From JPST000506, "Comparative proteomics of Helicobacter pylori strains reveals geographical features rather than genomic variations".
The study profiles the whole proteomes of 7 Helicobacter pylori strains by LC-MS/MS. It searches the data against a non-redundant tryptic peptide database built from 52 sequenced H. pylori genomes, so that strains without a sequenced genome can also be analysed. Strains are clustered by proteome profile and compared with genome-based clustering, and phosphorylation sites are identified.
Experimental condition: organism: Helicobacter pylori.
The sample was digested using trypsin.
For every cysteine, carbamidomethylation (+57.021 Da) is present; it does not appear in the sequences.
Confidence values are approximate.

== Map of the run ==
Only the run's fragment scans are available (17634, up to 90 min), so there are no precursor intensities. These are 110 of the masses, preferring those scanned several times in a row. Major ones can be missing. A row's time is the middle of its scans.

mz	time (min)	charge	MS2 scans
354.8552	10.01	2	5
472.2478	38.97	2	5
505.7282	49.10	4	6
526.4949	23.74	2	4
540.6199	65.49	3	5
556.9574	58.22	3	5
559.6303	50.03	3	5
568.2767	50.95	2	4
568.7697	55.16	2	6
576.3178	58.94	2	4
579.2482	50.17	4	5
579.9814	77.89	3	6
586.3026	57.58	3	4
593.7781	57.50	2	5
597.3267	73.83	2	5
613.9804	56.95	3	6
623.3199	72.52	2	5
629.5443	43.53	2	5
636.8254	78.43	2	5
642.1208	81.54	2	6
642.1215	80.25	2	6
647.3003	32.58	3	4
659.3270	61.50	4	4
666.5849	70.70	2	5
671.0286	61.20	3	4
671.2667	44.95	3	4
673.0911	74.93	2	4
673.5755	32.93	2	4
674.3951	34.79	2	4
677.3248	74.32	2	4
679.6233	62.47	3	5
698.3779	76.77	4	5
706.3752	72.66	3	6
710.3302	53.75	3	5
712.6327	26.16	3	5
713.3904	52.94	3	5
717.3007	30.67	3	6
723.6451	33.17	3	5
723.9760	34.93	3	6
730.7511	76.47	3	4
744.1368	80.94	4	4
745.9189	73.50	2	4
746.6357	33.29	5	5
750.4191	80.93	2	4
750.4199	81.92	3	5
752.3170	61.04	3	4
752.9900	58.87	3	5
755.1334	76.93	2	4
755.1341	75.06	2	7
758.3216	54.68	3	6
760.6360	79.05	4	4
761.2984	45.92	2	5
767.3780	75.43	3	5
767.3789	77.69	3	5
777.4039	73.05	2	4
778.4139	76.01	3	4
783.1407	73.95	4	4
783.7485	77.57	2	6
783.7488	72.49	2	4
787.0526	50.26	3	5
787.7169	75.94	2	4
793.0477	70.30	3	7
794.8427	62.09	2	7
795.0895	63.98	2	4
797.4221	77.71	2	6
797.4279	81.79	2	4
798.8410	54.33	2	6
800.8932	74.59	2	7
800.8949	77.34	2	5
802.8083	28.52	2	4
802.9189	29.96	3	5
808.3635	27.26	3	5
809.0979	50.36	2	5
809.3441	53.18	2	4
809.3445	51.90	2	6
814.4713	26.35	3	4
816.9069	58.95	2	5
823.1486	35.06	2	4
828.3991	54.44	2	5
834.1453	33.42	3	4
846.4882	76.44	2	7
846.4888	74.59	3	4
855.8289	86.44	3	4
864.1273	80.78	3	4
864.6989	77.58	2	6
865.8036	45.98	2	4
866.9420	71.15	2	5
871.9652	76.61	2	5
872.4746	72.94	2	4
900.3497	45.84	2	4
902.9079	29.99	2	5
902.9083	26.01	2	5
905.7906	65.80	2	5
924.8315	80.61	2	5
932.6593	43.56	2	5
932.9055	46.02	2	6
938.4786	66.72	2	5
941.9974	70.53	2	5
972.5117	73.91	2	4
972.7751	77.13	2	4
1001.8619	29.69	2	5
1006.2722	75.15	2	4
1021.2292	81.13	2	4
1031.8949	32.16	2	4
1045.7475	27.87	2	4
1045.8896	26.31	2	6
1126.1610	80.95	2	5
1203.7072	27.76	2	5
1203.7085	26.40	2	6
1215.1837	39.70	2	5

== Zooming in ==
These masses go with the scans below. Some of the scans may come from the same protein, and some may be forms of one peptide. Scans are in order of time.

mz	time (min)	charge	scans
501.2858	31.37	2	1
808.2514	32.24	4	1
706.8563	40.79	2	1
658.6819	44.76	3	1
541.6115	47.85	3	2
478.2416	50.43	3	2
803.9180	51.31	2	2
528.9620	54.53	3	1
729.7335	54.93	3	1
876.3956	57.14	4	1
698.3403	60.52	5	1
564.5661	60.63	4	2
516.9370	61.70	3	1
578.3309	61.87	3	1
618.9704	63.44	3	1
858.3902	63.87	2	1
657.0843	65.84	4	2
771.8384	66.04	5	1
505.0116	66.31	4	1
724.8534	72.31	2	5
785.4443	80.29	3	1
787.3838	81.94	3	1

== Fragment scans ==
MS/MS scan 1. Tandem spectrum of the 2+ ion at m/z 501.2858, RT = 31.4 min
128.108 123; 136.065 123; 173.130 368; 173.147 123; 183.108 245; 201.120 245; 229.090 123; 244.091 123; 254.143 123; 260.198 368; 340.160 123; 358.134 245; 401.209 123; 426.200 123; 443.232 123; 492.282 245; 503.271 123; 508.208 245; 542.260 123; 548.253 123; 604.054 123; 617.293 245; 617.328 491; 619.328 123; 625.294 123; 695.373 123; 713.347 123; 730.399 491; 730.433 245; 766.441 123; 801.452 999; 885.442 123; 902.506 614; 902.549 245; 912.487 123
Peak labels: 260.198 -> y2 +LK; 617.328 -> y5 +NNE; 730.399 -> y6 +L; 801.452 -> y7 +A; 902.506 -> y8 +T; 201.120 -> b2 +VT; 443.232 -> y8-NH3^2; 173.130 -> a2; 492.282 -> precursor-H2O^2
ID: VTALNNELK, 98%
Source protein: Adhesin (alpB, A0PAR1)

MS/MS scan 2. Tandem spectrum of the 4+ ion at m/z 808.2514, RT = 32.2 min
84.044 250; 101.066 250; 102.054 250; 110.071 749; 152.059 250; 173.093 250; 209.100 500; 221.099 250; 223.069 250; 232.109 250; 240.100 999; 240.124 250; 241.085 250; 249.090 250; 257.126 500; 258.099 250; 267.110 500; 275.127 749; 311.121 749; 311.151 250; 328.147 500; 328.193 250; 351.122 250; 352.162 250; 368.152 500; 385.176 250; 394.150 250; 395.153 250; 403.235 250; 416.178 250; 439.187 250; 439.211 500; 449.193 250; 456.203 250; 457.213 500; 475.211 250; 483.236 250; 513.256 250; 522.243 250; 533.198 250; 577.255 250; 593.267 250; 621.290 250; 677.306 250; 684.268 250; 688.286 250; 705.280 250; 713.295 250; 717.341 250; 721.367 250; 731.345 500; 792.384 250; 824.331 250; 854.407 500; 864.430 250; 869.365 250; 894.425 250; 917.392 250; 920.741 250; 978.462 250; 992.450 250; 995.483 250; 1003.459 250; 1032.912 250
Peak labels: nothing assigned
ID: no reliable match

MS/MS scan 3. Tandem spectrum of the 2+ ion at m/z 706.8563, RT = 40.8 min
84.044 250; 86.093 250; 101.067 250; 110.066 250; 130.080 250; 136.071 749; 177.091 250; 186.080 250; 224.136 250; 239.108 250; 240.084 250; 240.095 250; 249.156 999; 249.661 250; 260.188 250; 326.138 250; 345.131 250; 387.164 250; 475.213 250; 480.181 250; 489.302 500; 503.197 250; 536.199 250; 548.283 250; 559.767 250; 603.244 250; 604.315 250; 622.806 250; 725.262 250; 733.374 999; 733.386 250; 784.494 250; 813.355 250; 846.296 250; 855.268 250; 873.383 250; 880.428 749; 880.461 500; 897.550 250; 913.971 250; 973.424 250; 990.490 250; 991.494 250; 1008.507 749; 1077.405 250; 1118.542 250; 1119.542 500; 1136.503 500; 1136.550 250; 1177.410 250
Peak labels: 489.302 -> y4; 733.374 -> y6 +ED; 880.428 -> y7 +F; 1008.507 -> y8 +Q; 1136.550 -> y9 +Q; 990.490 -> y8-H2O; 1118.542 -> y9-H2O; 1119.542 -> y9-NH3; 559.767 -> y9-H2O^2; 1136.503 -> b9-NH3; 249.156 -> a2; 84.044 -> E-H2O immonium; 991.494 -> y8-H2O 13C
ID: YIQQFEDTQLK, 99%
Source protein: Large ribosomal subunit protein bL19 (rplS, A0A1V3BI43)

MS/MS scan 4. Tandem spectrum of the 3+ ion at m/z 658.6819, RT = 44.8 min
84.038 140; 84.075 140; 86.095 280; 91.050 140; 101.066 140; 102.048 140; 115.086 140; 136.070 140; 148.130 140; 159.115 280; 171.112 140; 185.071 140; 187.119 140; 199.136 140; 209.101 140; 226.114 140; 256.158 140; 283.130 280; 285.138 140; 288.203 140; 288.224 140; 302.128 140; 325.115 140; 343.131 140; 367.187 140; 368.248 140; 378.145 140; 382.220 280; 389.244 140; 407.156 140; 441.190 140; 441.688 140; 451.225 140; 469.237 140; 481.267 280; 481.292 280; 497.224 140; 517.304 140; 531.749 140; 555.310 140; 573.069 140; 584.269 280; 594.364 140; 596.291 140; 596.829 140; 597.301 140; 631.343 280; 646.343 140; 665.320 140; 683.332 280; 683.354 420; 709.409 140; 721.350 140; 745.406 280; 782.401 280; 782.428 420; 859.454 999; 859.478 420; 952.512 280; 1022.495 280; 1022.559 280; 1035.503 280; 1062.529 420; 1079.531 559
Peak labels: 288.203 -> y2 +LR; 389.244 -> y3 +T; 517.304 -> y4 +Q; 631.343 -> y5 +N; 745.406 -> y6 +N; 859.454 -> y7 +N; 1022.495 -> y8 +Y; 1079.531 -> y9 +G; 646.343 -> y11^2 +VI; 584.269 -> b6; 683.332 -> b7 +V; 782.401 -> b8 +V; 952.512 -> b10 +IG; 531.749 -> y9-NH3^2; 665.320 -> b7-H2O; 159.115 -> a2; 594.364 -> internal PQGVVI; 86.095 -> L/I immonium
ID: SVDPQGVVIGYNNNQTLR, 99%
Source protein: a variant or close relative of Heme oxygenase HugZ (hugZ, O25087)

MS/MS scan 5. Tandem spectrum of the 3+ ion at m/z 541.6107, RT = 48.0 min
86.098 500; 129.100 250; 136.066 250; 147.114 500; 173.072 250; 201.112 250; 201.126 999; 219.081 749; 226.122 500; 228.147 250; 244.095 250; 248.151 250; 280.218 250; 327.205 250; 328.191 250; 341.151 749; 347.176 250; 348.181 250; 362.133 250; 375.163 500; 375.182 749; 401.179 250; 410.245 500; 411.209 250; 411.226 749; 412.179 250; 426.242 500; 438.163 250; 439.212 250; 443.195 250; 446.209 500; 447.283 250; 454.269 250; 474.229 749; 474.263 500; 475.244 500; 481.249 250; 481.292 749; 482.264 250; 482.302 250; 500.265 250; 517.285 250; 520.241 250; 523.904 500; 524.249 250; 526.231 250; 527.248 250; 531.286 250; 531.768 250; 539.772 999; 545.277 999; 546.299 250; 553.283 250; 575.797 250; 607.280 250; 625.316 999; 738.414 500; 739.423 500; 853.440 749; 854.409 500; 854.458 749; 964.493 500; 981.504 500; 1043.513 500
Peak labels: 147.114 -> y1 +K; 411.226 -> y3 +YT; 625.316 -> y5 +VD; 738.414 -> y6 +I; 853.440 -> y7 +D; 981.504 -> y8 +Q; 539.772 -> y9^2 +P; 219.081 -> b2 +M[+15.9949]A; 375.163 -> b4 +GV; 474.229 -> b5 +V; 545.277 -> b6 +A; 410.245 -> b5-CH4SO; 347.176 -> a4; 517.285 -> a6; 327.205 -> internal AGVV; 328.191 -> internal DIV; 86.098 -> L/I immonium
ID: M[+15.9949]AGVVAPQDIVDYTK, 99%
Source protein: DUF1104 domain-containing protein (F7218_05370, A0A7K1P0Q4)

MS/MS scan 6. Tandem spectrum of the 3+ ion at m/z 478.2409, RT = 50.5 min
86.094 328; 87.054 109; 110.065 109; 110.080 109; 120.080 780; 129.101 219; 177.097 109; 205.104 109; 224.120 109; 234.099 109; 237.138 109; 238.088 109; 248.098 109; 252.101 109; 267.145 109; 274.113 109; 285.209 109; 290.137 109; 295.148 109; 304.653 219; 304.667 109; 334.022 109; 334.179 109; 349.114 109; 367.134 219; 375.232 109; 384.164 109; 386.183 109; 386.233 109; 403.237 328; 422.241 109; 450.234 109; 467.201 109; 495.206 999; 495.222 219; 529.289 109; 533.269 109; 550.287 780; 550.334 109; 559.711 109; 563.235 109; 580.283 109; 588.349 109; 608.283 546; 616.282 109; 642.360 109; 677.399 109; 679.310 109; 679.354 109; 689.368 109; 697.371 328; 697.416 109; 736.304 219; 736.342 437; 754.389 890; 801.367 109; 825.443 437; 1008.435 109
Peak labels: 403.237 -> y3 +IDR; 550.287 -> y4 +F; 697.371 -> y5 +F; 754.389 -> y6 +G; 367.134 -> b3 +HND; 248.098 -> b4^2 +Q; 608.283 -> b5 +I; 679.310 -> b6 +A; 736.342 -> b7 +G; 533.269 -> y4-NH3; 267.145 -> y4-NH3^2; 679.354 -> y5-H2O; 234.099 -> b2-H2O; 580.283 -> a5; 86.094 -> L/I immonium; 120.080 -> F immonium
ID: HNDQIAGFFIDR, 99%
Source protein: Chemotaxis protein CheW (cheW, O25152)

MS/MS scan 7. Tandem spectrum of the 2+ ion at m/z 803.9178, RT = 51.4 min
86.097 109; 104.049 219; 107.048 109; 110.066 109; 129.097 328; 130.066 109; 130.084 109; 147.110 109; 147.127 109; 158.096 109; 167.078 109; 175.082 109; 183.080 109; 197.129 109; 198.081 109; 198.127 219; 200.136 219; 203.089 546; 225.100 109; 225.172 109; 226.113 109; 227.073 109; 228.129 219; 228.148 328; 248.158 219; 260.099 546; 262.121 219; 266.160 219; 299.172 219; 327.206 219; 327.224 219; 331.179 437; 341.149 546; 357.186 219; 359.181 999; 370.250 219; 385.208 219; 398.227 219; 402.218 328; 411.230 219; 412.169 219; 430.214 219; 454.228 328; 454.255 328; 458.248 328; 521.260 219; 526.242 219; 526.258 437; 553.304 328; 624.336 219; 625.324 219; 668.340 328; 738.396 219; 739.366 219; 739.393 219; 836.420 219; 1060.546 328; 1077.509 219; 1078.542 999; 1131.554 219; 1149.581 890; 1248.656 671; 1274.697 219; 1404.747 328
Against scan 5, the neutral mass is about 15.99 Da lighter. Recurring here: that scan's y1, y3 and y5. Moved by the same mass: that scan's b2 to 203.089, b4 to 359.181, b5 to 458.248.
Peak labels: 147.110 -> y1 +K; 248.158 -> y2 +T; 411.230 -> y3 +Y; 526.258 -> y4 +D; 625.324 -> y5 +V; 738.396 -> y6 +I; 1078.542 -> y9 +PQD; 1149.581 -> y10 +A; 1248.656 -> y11 +V; 1404.747 -> y13 +GV; 203.089 -> b2 +MA; 359.181 -> b4 +GV; 458.248 -> b5 +V; 836.420 -> y7-NH3; 1060.546 -> y9-H2O; 1131.554 -> y10-H2O; 327.206 -> internal AGVV; 341.149 -> internal PQD; 553.304 -> internal PQDIV; 86.097 -> L/I immonium
ID: MAGVVAPQDIVDYTK, 99%
Source protein: DUF1104 domain-containing protein (F7218_05370, A0A7K1P0Q4)

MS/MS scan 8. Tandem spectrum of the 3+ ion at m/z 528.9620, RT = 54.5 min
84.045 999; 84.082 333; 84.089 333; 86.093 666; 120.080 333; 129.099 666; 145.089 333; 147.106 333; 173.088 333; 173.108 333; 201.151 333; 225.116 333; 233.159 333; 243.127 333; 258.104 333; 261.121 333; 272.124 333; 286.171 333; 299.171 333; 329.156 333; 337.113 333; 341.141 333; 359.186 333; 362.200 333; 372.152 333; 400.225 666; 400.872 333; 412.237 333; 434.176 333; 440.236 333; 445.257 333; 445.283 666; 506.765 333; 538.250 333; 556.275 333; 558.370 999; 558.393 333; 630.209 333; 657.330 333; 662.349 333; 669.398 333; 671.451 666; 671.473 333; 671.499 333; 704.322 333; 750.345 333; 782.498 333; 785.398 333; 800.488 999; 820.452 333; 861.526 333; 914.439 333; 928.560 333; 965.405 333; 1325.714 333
Peak labels: 445.283 -> y4; 558.370 -> y5 +L; 671.451 -> y6 +I; 928.560 -> y8 +QE; 400.225 -> b4; 657.330 -> b6 +EQ; 914.439 -> b8 +QE; 84.045 -> E-H2O immonium; 84.082 -> K-NH3 immonium
ID: TALNEQQEILNALK, 99%
Source protein: Chemotaxis protein (HK440_01740, A0AAE7ASB1)

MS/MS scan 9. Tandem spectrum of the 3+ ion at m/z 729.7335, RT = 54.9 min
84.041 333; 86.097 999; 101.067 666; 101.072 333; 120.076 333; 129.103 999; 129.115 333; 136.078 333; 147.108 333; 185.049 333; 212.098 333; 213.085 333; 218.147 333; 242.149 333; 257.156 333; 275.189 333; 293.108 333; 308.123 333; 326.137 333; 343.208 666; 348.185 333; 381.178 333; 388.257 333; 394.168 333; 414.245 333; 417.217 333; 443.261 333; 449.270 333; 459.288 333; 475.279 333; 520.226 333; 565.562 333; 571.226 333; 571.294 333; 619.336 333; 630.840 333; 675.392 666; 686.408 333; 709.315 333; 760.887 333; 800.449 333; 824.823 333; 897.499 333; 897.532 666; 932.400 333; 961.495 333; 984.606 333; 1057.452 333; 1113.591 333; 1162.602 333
Peak labels: 388.257 -> y3 +LQK; 459.288 -> y4 +A; 686.408 -> y6 +NI; 800.449 -> y7 +N; 897.499 -> y8 +P; 1113.591 -> y10 +ES; 619.336 -> b5; 961.495 -> b8 +NEV; 257.156 -> y2-H2O; 86.097 -> L/I immonium; 136.078 -> Y immonium
ID: ITQIYNEVLESPNNIALQK, 90%
Source protein: 50S ribosomal protein L22 (HK440_03265, A0AAE7DU84)

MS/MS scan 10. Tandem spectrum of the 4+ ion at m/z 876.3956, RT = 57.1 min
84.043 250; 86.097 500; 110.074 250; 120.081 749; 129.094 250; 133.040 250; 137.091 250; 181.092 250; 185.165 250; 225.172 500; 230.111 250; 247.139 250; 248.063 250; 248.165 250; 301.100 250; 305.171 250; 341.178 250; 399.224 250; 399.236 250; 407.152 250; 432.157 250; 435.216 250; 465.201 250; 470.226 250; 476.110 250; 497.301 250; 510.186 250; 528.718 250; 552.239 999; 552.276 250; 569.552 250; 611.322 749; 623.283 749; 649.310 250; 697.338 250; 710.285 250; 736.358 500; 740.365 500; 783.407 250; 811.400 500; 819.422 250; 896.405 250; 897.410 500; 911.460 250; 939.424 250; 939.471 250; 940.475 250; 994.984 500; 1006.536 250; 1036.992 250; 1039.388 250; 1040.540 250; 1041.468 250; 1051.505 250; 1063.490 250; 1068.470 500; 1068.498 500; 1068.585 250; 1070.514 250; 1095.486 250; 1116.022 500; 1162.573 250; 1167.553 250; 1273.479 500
Peak labels: 248.165 -> y2 +TK; 552.239 -> y5 +SCG; 623.283 -> y6 +A; 736.358 -> y7 +I; 896.405 -> y8 +C; 528.718 -> y9^2 +C; 1273.479 -> y11 +CG; 399.236 -> b3 +RIE; 611.322 -> b5 +PD; 740.365 -> b6 +E; 811.400 -> b7 +A; 939.471 -> b8 +Q; 470.226 -> b8^2; 1068.498 -> b9 +E; 1167.553 -> b10 +V; 1039.388 -> y9-NH3; 649.310 -> b11-NH3^2; 911.460 -> a8; 86.097 -> L/I immonium; 120.081 -> F immonium; 940.475 -> b8 13C
ID: RIEPDEAQEVFELDRCIECGCCIASCGTK, 99%
Source protein: Fumarate reductase iron-sulfur subunit (frdB, A0A0B2EXE0)

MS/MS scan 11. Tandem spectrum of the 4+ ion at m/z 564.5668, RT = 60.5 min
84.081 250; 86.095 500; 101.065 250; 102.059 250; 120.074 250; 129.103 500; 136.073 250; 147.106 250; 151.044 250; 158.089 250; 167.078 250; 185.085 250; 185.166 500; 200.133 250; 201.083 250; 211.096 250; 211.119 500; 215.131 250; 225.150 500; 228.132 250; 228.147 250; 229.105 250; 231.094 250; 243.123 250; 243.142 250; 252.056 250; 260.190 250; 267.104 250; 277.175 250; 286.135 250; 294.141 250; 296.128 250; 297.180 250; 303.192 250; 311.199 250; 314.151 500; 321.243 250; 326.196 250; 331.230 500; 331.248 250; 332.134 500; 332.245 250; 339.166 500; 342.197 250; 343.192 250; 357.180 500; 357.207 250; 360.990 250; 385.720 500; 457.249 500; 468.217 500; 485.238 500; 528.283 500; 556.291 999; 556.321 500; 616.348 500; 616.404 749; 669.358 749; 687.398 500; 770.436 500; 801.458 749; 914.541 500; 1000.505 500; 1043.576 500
Peak labels: 331.230 -> y3 +ALK; 687.398 -> y7; 801.458 -> y8 +N; 914.541 -> y9 +I; 1043.576 -> y10 +E; 228.147 -> b2 +AR; 485.238 -> b4 +QE; 243.123 -> b4^2; 556.291 -> b5 +A; 669.358 -> b6 +I; 1000.505 -> b9 +TTE; 129.103 -> y1-H2O; 211.119 -> b2-NH3; 468.217 -> b4-NH3; 457.249 -> a4; 228.132 -> internal AGV; 84.081 -> K-NH3 immonium; 86.095 -> L/I immonium
ID: ARQEAITTELVEINAGVEALK, 99%
Source protein: ATP synthase gamma chain (atpG, P56082)

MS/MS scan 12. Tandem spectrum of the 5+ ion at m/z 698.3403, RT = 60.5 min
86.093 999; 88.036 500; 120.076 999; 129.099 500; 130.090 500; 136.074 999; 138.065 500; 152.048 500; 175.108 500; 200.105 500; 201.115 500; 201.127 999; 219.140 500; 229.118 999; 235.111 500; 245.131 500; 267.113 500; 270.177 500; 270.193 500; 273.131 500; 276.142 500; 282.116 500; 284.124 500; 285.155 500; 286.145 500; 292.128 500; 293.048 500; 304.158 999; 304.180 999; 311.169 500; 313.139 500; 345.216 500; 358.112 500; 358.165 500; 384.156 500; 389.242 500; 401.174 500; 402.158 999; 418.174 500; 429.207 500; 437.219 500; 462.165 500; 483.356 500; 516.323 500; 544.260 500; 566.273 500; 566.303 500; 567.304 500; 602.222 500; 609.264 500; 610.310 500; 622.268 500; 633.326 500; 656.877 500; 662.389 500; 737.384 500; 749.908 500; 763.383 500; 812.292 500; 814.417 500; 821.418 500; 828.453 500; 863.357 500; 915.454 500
Peak labels: nothing assigned
ID: no reliable match

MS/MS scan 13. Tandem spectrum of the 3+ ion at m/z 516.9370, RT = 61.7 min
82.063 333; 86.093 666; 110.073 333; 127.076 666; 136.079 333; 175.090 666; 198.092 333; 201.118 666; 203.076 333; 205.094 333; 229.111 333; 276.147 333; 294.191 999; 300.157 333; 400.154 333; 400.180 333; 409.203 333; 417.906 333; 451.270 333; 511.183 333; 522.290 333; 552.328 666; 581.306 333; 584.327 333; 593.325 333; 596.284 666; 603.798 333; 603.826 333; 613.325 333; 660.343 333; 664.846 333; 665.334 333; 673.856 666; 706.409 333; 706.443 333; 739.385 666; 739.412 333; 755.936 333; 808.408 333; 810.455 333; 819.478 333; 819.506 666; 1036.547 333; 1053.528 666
Peak labels: 409.203 -> y3 +DFK; 522.290 -> y4 +L; 593.325 -> y5 +A; 706.409 -> y6 +I; 819.506 -> y7 +L; 673.856 -> y11^2; 739.385 -> y12^2 +M; 664.846 -> y11-H2O^2; 665.334 -> y11-NH3^2; 175.090 -> a2; 110.073 -> H immonium
ID: AMQDFHLIALDFK, 99%
Source protein: Heme oxygenase HugZ (hugZ, O25087)

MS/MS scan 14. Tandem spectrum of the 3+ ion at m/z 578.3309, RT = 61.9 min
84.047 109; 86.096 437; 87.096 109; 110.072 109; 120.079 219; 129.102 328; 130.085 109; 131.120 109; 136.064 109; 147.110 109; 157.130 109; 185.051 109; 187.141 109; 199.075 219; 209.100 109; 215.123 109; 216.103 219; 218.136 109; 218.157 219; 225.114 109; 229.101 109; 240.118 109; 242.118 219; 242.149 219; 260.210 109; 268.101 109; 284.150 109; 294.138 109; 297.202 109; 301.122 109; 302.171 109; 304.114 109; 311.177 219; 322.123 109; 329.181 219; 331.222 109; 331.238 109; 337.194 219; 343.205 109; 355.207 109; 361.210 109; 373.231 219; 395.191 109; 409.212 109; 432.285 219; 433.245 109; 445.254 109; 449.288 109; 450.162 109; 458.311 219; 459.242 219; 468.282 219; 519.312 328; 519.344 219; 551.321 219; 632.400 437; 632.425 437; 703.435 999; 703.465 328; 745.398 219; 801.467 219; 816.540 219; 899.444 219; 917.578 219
Peak labels: 331.238 -> y3 +LAK; 432.285 -> y4 +T; 519.312 -> y5 +S; 632.400 -> y6 +I; 703.435 -> y7 +A; 917.578 -> y9 +TI; 242.149 -> b2 +IQ; 329.181 -> b3 +S; 129.102 -> y1-H2O; 130.085 -> y1-NH3; 311.177 -> b3-H2O; 899.444 -> b9-H2O; 302.171 -> internal IST; 304.114 -> internal SES; 86.096 -> L/I immonium
ID: IQSLSESATIAISTLAK, 99%
Source protein: a variant or close relative of Aminotransferase (ECC12_03885, A0A438PUB5)

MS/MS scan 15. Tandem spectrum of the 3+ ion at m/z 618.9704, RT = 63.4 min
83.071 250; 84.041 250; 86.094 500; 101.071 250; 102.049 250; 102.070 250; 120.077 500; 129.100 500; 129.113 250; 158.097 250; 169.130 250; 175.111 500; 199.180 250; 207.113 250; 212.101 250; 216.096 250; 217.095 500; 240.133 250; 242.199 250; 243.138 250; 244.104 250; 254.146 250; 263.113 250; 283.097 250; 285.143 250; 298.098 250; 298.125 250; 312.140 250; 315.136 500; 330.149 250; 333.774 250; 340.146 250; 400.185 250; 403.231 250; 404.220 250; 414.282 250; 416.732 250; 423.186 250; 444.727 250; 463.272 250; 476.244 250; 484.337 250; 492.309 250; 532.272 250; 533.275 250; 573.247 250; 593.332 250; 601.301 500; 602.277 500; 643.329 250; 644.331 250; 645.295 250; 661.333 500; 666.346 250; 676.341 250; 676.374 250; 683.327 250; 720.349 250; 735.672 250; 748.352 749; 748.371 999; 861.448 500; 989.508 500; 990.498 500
Peak labels: 403.231 -> y3 +VER; 532.272 -> y4 +E; 748.352 -> y6 +SE; 861.448 -> y7 +L; 989.508 -> y8 +Q; 400.185 -> b4; 129.100 -> a2; 86.094 -> L/I immonium; 101.071 -> Q immonium
ID: GVNEAFFTQLSEEVER, 90%
Source protein: DUF2443 domain-containing protein (B0X64_07690, A0A024CAU4)

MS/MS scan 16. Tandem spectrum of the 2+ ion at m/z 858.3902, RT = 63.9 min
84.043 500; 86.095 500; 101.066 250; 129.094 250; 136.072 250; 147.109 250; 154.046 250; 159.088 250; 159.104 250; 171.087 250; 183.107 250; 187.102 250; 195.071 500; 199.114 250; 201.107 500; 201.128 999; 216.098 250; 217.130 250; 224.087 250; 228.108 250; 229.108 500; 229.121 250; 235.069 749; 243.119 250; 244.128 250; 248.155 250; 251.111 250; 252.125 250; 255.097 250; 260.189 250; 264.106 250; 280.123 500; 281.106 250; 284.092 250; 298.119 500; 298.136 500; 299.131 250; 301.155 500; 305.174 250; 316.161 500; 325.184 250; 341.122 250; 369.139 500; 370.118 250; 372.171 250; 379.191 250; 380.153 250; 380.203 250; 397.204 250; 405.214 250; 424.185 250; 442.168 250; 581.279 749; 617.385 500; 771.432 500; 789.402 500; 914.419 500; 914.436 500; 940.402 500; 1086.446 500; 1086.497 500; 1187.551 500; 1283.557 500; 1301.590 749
Peak labels: 914.419 -> y7; 1086.446 -> y9 +GD; 229.121 -> b2 +DL; 1283.557 -> y11-H2O; 298.136 -> b3-H2O; 397.204 -> b4-H2O; 86.095 -> L/I immonium
ID: DLSVNTGDWFSDMTK, 60%
Source protein: Fumarate reductase iron-sulfur subunit (frdB, A0A0B2EXE0), if the peptide is right

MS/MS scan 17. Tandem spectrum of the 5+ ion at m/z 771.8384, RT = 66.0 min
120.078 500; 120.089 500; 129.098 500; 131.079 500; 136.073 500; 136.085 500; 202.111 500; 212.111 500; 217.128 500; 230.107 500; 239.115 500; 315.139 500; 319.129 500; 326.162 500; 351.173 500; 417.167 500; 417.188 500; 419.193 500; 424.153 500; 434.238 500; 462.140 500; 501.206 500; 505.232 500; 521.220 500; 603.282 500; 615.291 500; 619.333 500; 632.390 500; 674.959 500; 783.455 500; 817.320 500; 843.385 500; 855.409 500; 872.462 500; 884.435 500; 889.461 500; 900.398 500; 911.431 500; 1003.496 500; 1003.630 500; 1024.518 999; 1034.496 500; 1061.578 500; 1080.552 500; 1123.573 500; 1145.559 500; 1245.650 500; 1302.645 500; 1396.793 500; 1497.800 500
Peak labels: nothing assigned
ID: no reliable match

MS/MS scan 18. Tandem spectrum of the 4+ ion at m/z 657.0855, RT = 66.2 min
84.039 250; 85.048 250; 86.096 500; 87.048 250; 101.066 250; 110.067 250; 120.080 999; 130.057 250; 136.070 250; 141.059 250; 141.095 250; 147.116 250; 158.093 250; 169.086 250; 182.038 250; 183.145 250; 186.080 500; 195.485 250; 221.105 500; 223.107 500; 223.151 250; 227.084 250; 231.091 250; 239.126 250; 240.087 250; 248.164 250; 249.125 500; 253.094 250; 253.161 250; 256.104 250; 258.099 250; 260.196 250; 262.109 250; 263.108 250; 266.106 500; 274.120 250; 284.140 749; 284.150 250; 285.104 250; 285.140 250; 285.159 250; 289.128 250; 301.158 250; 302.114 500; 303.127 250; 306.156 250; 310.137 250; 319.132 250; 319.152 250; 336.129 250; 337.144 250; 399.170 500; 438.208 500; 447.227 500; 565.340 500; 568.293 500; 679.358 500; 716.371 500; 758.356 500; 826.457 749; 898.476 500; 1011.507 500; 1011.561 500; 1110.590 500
Peak labels: 147.116 -> y1 +K; 248.164 -> y2 +T; 565.340 -> y5 +GFI; 826.457 -> y7 +FN; 1011.507 -> y9 +NA; 1110.590 -> y10 +V; 158.093 -> a2; 285.159 -> internal LGN; 568.293 -> internal PWLGN; 86.096 -> L/I immonium; 120.080 -> F immonium
ID: ANPWLGNFAAGNSSQVNAFNGFITK, 90%
Source protein: Adhesin (alpB, A0PAR1)

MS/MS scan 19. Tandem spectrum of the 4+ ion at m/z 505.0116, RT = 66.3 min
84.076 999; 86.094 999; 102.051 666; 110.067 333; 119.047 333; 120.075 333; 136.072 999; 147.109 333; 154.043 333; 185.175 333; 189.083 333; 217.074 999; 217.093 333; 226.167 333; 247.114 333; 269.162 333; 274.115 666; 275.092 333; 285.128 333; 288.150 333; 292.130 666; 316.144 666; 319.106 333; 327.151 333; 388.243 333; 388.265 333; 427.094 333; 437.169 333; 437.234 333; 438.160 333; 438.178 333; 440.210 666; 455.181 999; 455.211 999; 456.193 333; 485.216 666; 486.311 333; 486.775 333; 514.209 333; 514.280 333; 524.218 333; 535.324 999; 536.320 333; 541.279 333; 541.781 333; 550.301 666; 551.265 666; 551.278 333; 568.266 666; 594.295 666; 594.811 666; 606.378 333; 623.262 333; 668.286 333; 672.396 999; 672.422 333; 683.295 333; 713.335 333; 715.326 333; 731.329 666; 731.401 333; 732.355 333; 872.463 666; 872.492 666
Peak labels: 535.324 -> y5; 672.396 -> y6 +H; 872.463 -> y8 +AE; 594.295 -> y11^2 +SEV; 292.130 -> b2 +QY; 568.266 -> b4 +YI; 731.329 -> b5 +Y; 541.781 -> y10-H2O^2; 274.115 -> b2-H2O; 438.160 -> b3-NH3; 713.335 -> b5-H2O; 485.216 -> internal AEHF; 86.094 -> L/I immonium
ID: QYYIYVSEVAEHFAGLK, 90%
Source protein: Heme oxygenase HugZ (hugZ, O25087)

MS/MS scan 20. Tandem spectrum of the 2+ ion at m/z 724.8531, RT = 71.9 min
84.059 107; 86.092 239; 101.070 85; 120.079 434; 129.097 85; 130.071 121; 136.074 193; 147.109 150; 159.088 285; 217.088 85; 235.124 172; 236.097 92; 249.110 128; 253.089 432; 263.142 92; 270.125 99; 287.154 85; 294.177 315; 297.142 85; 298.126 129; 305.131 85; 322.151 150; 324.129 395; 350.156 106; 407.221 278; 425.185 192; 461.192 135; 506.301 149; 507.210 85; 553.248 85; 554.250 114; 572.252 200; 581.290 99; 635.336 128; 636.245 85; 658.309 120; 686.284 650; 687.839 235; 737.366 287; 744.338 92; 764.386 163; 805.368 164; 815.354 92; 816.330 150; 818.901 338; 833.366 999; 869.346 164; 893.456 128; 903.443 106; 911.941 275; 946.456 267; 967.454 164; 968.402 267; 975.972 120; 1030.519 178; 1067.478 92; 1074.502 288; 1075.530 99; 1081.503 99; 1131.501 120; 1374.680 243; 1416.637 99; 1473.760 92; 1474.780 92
Peak labels: nothing assigned
ID: no peptide assigned

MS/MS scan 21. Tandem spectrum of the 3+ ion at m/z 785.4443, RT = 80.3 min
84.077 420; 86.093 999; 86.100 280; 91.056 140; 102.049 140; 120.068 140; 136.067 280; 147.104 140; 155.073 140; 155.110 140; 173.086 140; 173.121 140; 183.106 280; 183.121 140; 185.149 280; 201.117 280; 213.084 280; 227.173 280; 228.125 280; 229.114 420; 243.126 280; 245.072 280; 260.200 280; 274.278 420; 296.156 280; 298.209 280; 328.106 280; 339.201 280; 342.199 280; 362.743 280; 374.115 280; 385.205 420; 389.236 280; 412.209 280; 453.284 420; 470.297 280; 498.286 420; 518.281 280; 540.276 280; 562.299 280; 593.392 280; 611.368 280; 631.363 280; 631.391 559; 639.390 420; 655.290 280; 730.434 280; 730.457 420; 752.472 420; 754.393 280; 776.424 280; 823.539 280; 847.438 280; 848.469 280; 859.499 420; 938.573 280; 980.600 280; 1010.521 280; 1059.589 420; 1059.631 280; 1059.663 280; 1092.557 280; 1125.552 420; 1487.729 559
Peak labels: 260.200 -> y2 +LK; 389.236 -> y3 +E; 518.281 -> y4 +E; 631.363 -> y5 +L; 730.434 -> y6 +V; 1059.589 -> y9 +SLE; 385.205 -> b4; 498.286 -> b5 +L; 611.368 -> b6 +I; 823.539 -> b8 +IV; 938.573 -> b9 +D; 296.156 -> b3-H2O; 470.297 -> a5
ID: EALALIIVDEEVSLEVLEELK, 99%
Source protein: D-3-phosphoglycerate dehydrogenase (HG562_05120, A0AAE7P847)

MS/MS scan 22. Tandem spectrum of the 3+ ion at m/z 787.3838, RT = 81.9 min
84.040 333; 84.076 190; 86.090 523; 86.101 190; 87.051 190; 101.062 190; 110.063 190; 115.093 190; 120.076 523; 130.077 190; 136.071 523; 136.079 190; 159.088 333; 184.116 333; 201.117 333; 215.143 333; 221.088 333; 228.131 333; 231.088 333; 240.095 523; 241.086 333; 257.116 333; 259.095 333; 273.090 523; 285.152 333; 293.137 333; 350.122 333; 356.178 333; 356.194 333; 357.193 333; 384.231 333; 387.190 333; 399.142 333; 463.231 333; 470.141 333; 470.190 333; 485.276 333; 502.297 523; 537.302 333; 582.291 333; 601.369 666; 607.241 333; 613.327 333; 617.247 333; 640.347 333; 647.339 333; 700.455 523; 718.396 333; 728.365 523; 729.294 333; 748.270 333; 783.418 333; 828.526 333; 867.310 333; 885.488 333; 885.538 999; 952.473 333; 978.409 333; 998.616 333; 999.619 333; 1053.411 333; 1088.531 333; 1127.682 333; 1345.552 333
Peak labels: nothing assigned
ID: no peptide assigned

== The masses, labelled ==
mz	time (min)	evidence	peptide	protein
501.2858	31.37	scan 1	VTALNNELK	alpB
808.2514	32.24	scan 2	no label	-
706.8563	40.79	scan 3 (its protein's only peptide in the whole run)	YIQQFEDTQLK	rplS (rests on one peptide)
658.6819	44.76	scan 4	SVDPQGVVIGYNNNQTLR	a variant or close relative of hugZ
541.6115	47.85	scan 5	M[+15.9949]AGVVAPQDIVDYTK	DUF1104 domain-containing protein (A0A7K1P0Q4)
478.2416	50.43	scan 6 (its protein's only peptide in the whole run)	HNDQIAGFFIDR	cheW (rests on one peptide)
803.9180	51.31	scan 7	MAGVVAPQDIVDYTK	DUF1104 domain-containing protein (A0A7K1P0Q4)
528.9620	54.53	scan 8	TALNEQQEILNALK	Chemotaxis protein (A0AAE7ASB1)
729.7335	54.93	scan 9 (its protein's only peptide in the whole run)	ITQIYNEVLESPNNIALQK	50S ribosomal protein L22 (A0AAE7DU84) (rests on one peptide)
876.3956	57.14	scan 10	RIEPDEAQEVFELDRCIECGCCIASCGTK	frdB
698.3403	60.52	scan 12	no label	-
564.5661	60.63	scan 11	ARQEAITTELVEINAGVEALK	atpG
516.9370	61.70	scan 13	AMQDFHLIALDFK	hugZ
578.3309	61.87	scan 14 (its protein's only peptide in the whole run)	IQSLSESATIAISTLAK	a variant or close relative of Aminotransferase (A0A438PUB5) (rests on one peptide)
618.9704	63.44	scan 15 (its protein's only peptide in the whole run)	GVNEAFFTQLSEEVER	DUF2443 domain-containing protein (A0A024CAU4) (rests on one peptide)
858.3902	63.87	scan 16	DLSVNTGDWFSDMTK (uncertain)	frdB, if the peptide is right
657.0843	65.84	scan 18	ANPWLGNFAAGNSSQVNAFNGFITK	alpB
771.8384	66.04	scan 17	no label	-
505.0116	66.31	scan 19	QYYIYVSEVAEHFAGLK	hugZ
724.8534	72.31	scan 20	no label	-
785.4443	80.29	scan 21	EALALIIVDEEVSLEVLEELK	D-3-phosphoglycerate dehydrogenase (A0AAE7P847)
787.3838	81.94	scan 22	no label	-

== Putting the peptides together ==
- Scans 1 and 18: 2 peptides of Adhesin (alpB, A0PAR1). These scans cover residues 332-365 of its 525 residues.
- Scans 4, 13 and 19: 3 peptides of Heme oxygenase HugZ (hugZ, O25087) or of its close relatives.